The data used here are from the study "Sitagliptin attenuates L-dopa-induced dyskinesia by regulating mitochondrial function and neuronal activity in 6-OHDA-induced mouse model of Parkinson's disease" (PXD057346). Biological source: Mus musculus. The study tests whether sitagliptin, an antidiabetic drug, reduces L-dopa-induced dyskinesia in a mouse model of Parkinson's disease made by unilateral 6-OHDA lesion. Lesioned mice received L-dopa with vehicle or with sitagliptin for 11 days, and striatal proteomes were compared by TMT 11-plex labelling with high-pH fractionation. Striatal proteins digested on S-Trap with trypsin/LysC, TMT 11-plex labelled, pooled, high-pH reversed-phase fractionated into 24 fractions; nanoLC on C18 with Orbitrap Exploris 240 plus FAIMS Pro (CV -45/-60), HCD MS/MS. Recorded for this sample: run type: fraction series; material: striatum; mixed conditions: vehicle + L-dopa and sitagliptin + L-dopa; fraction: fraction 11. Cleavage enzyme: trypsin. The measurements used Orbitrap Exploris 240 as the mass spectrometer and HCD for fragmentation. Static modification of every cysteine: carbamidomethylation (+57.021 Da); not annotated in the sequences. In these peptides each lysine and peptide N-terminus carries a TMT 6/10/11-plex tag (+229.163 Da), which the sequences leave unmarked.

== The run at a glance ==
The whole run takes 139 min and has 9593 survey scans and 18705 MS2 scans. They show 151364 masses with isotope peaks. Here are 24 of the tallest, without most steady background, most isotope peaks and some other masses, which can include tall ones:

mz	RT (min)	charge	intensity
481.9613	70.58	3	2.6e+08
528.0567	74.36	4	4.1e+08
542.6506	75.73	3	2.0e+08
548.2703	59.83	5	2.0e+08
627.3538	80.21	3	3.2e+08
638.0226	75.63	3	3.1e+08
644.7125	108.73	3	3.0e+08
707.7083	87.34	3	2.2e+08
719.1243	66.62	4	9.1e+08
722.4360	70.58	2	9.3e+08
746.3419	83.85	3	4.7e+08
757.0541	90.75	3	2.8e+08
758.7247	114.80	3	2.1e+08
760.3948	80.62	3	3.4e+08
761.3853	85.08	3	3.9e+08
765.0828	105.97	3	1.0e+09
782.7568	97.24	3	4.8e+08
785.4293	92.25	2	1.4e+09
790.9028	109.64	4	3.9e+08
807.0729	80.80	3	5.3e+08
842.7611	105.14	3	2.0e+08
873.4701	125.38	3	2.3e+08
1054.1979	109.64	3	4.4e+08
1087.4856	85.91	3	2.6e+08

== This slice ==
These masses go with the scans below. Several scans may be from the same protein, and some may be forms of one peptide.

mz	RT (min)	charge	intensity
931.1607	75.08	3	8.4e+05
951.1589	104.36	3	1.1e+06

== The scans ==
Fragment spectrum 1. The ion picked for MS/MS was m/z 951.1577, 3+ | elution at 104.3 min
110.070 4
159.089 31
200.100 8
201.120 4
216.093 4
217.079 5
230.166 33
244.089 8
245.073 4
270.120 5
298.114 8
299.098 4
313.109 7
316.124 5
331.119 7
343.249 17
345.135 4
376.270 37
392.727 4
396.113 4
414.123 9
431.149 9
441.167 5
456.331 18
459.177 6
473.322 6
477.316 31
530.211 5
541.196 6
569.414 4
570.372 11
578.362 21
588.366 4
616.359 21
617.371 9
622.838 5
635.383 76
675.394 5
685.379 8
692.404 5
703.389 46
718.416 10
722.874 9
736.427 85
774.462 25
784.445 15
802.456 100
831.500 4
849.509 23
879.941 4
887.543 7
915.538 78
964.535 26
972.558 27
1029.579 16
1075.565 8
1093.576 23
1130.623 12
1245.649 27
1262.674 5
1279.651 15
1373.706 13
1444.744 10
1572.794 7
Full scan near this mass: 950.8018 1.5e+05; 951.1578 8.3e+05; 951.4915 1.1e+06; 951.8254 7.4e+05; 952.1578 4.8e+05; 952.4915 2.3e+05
Peptide call: LLCSVIGGTDQAQWEDITGTTK (99%)
Protein: Ankyrin-1 (Ank1, Q02357)
Peak labels: 159.09 [immonium W], 200.10 [internal-QA], 216.09 [internal-GGT], 217.08 [internal-TD], 230.17 [tag ion], 244.09 [internal-DQ], 245.07 [internal-ED], 298.11 [internal-WE-H2O], 316.12 [internal-WE], 331.12 [internal-GGTD], 343.25 [b1], 345.14 [internal-TDQ], 376.27 [y1], 431.15 [internal-WED], 456.33 [b2], 477.32 [y2], 578.36 [y3], 588.37 [a3], 616.36 [b3], 617.37 [y4-H2O], 635.38 [y4], 675.39 [a4], 685.38 [b4-H2O], 703.39 [b4], 718.42 [y5-H2O], 736.43 [y5], 774.46 [a5], 784.45 [b5-H2O], 802.46 [b5], 831.50 [y6-H2O], 849.51 [y6], 887.54 [a6], 915.54 [b6], 964.54 [y7], 972.56 [b7], 1029.58 [b8], 1075.57 [y8-H2O], 1093.58 [y8], 1130.62 [b9], 1245.65 [b10], 1279.65 [y9], 1373.71 [b11], 1444.74 [b12], 1572.79 [b13]

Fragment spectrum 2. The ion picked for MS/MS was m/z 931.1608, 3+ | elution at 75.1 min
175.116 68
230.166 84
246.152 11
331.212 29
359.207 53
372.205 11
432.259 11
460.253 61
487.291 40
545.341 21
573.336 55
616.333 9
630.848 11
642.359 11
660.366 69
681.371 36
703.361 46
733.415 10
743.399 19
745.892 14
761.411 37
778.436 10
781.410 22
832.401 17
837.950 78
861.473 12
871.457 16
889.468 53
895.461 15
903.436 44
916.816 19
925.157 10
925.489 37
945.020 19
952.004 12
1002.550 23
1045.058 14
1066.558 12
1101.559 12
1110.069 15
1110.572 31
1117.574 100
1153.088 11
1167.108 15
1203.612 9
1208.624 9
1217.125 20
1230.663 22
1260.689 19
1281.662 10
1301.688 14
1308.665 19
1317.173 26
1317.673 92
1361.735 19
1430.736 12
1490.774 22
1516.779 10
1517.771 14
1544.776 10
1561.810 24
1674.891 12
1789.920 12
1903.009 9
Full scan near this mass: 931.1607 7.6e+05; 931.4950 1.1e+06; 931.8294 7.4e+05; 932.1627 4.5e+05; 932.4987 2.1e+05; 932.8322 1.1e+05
Peptide call: ETLSTQLDLAETKAESEQLAR (99%)
Protein: Rho-associated protein kinase 1 (Rock1, P70335)
Peak labels: 175.12 [y1], 230.17 [tag ion], 246.15 [y2], 331.21 [a1], 359.21 [b1], 432.26 [a2], 460.25 [b2], 487.29 [y4], 545.34 [a3], 573.34 [b3], 616.33 [y5], 630.85 [y9++], 642.36 [b4-H2O], 660.37 [b4], 681.37 [y10++], 703.36 [y6], 733.42 [a5], 743.40 [b5-H2O], 745.89 [y11++], 761.41 [b5], 781.41 [y12++], 832.40 [y7], 837.95 [y13++], 861.47 [a6], 871.46 [b6-H2O], 889.47 [b6], 895.46 [y14++], 903.44 [y8], 925.16 [precursor-H2O+++], 925.49 [precursor-NH3+++], 945.02 [b13++], 952.00 [y15++], 1002.55 [b7], 1045.06 [b15++], 1066.56 [y17++], 1101.56 [y18-NH3++], 1110.07 [y18++], 1110.57 [y18++ iso1], 1117.57 [b8], 1153.09 [b17++], 1217.13 [b18++], 1230.66 [b9], 1260.69 [y9], 1301.69 [b10], 1361.74 [y10], 1430.74 [b11], 1490.77 [y11], 1544.78 [y12-NH3], 1561.81 [y12], 1674.89 [y13], 1789.92 [y14], 1903.01 [y15]

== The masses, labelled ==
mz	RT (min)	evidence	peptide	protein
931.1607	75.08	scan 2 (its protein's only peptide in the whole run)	ETLSTQLDLAETKAESEQLAR	Rock1 (rests on one peptide)
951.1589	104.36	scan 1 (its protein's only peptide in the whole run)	LLCSVIGGTDQAQWEDITGTTK	Ank1 (rests on one peptide)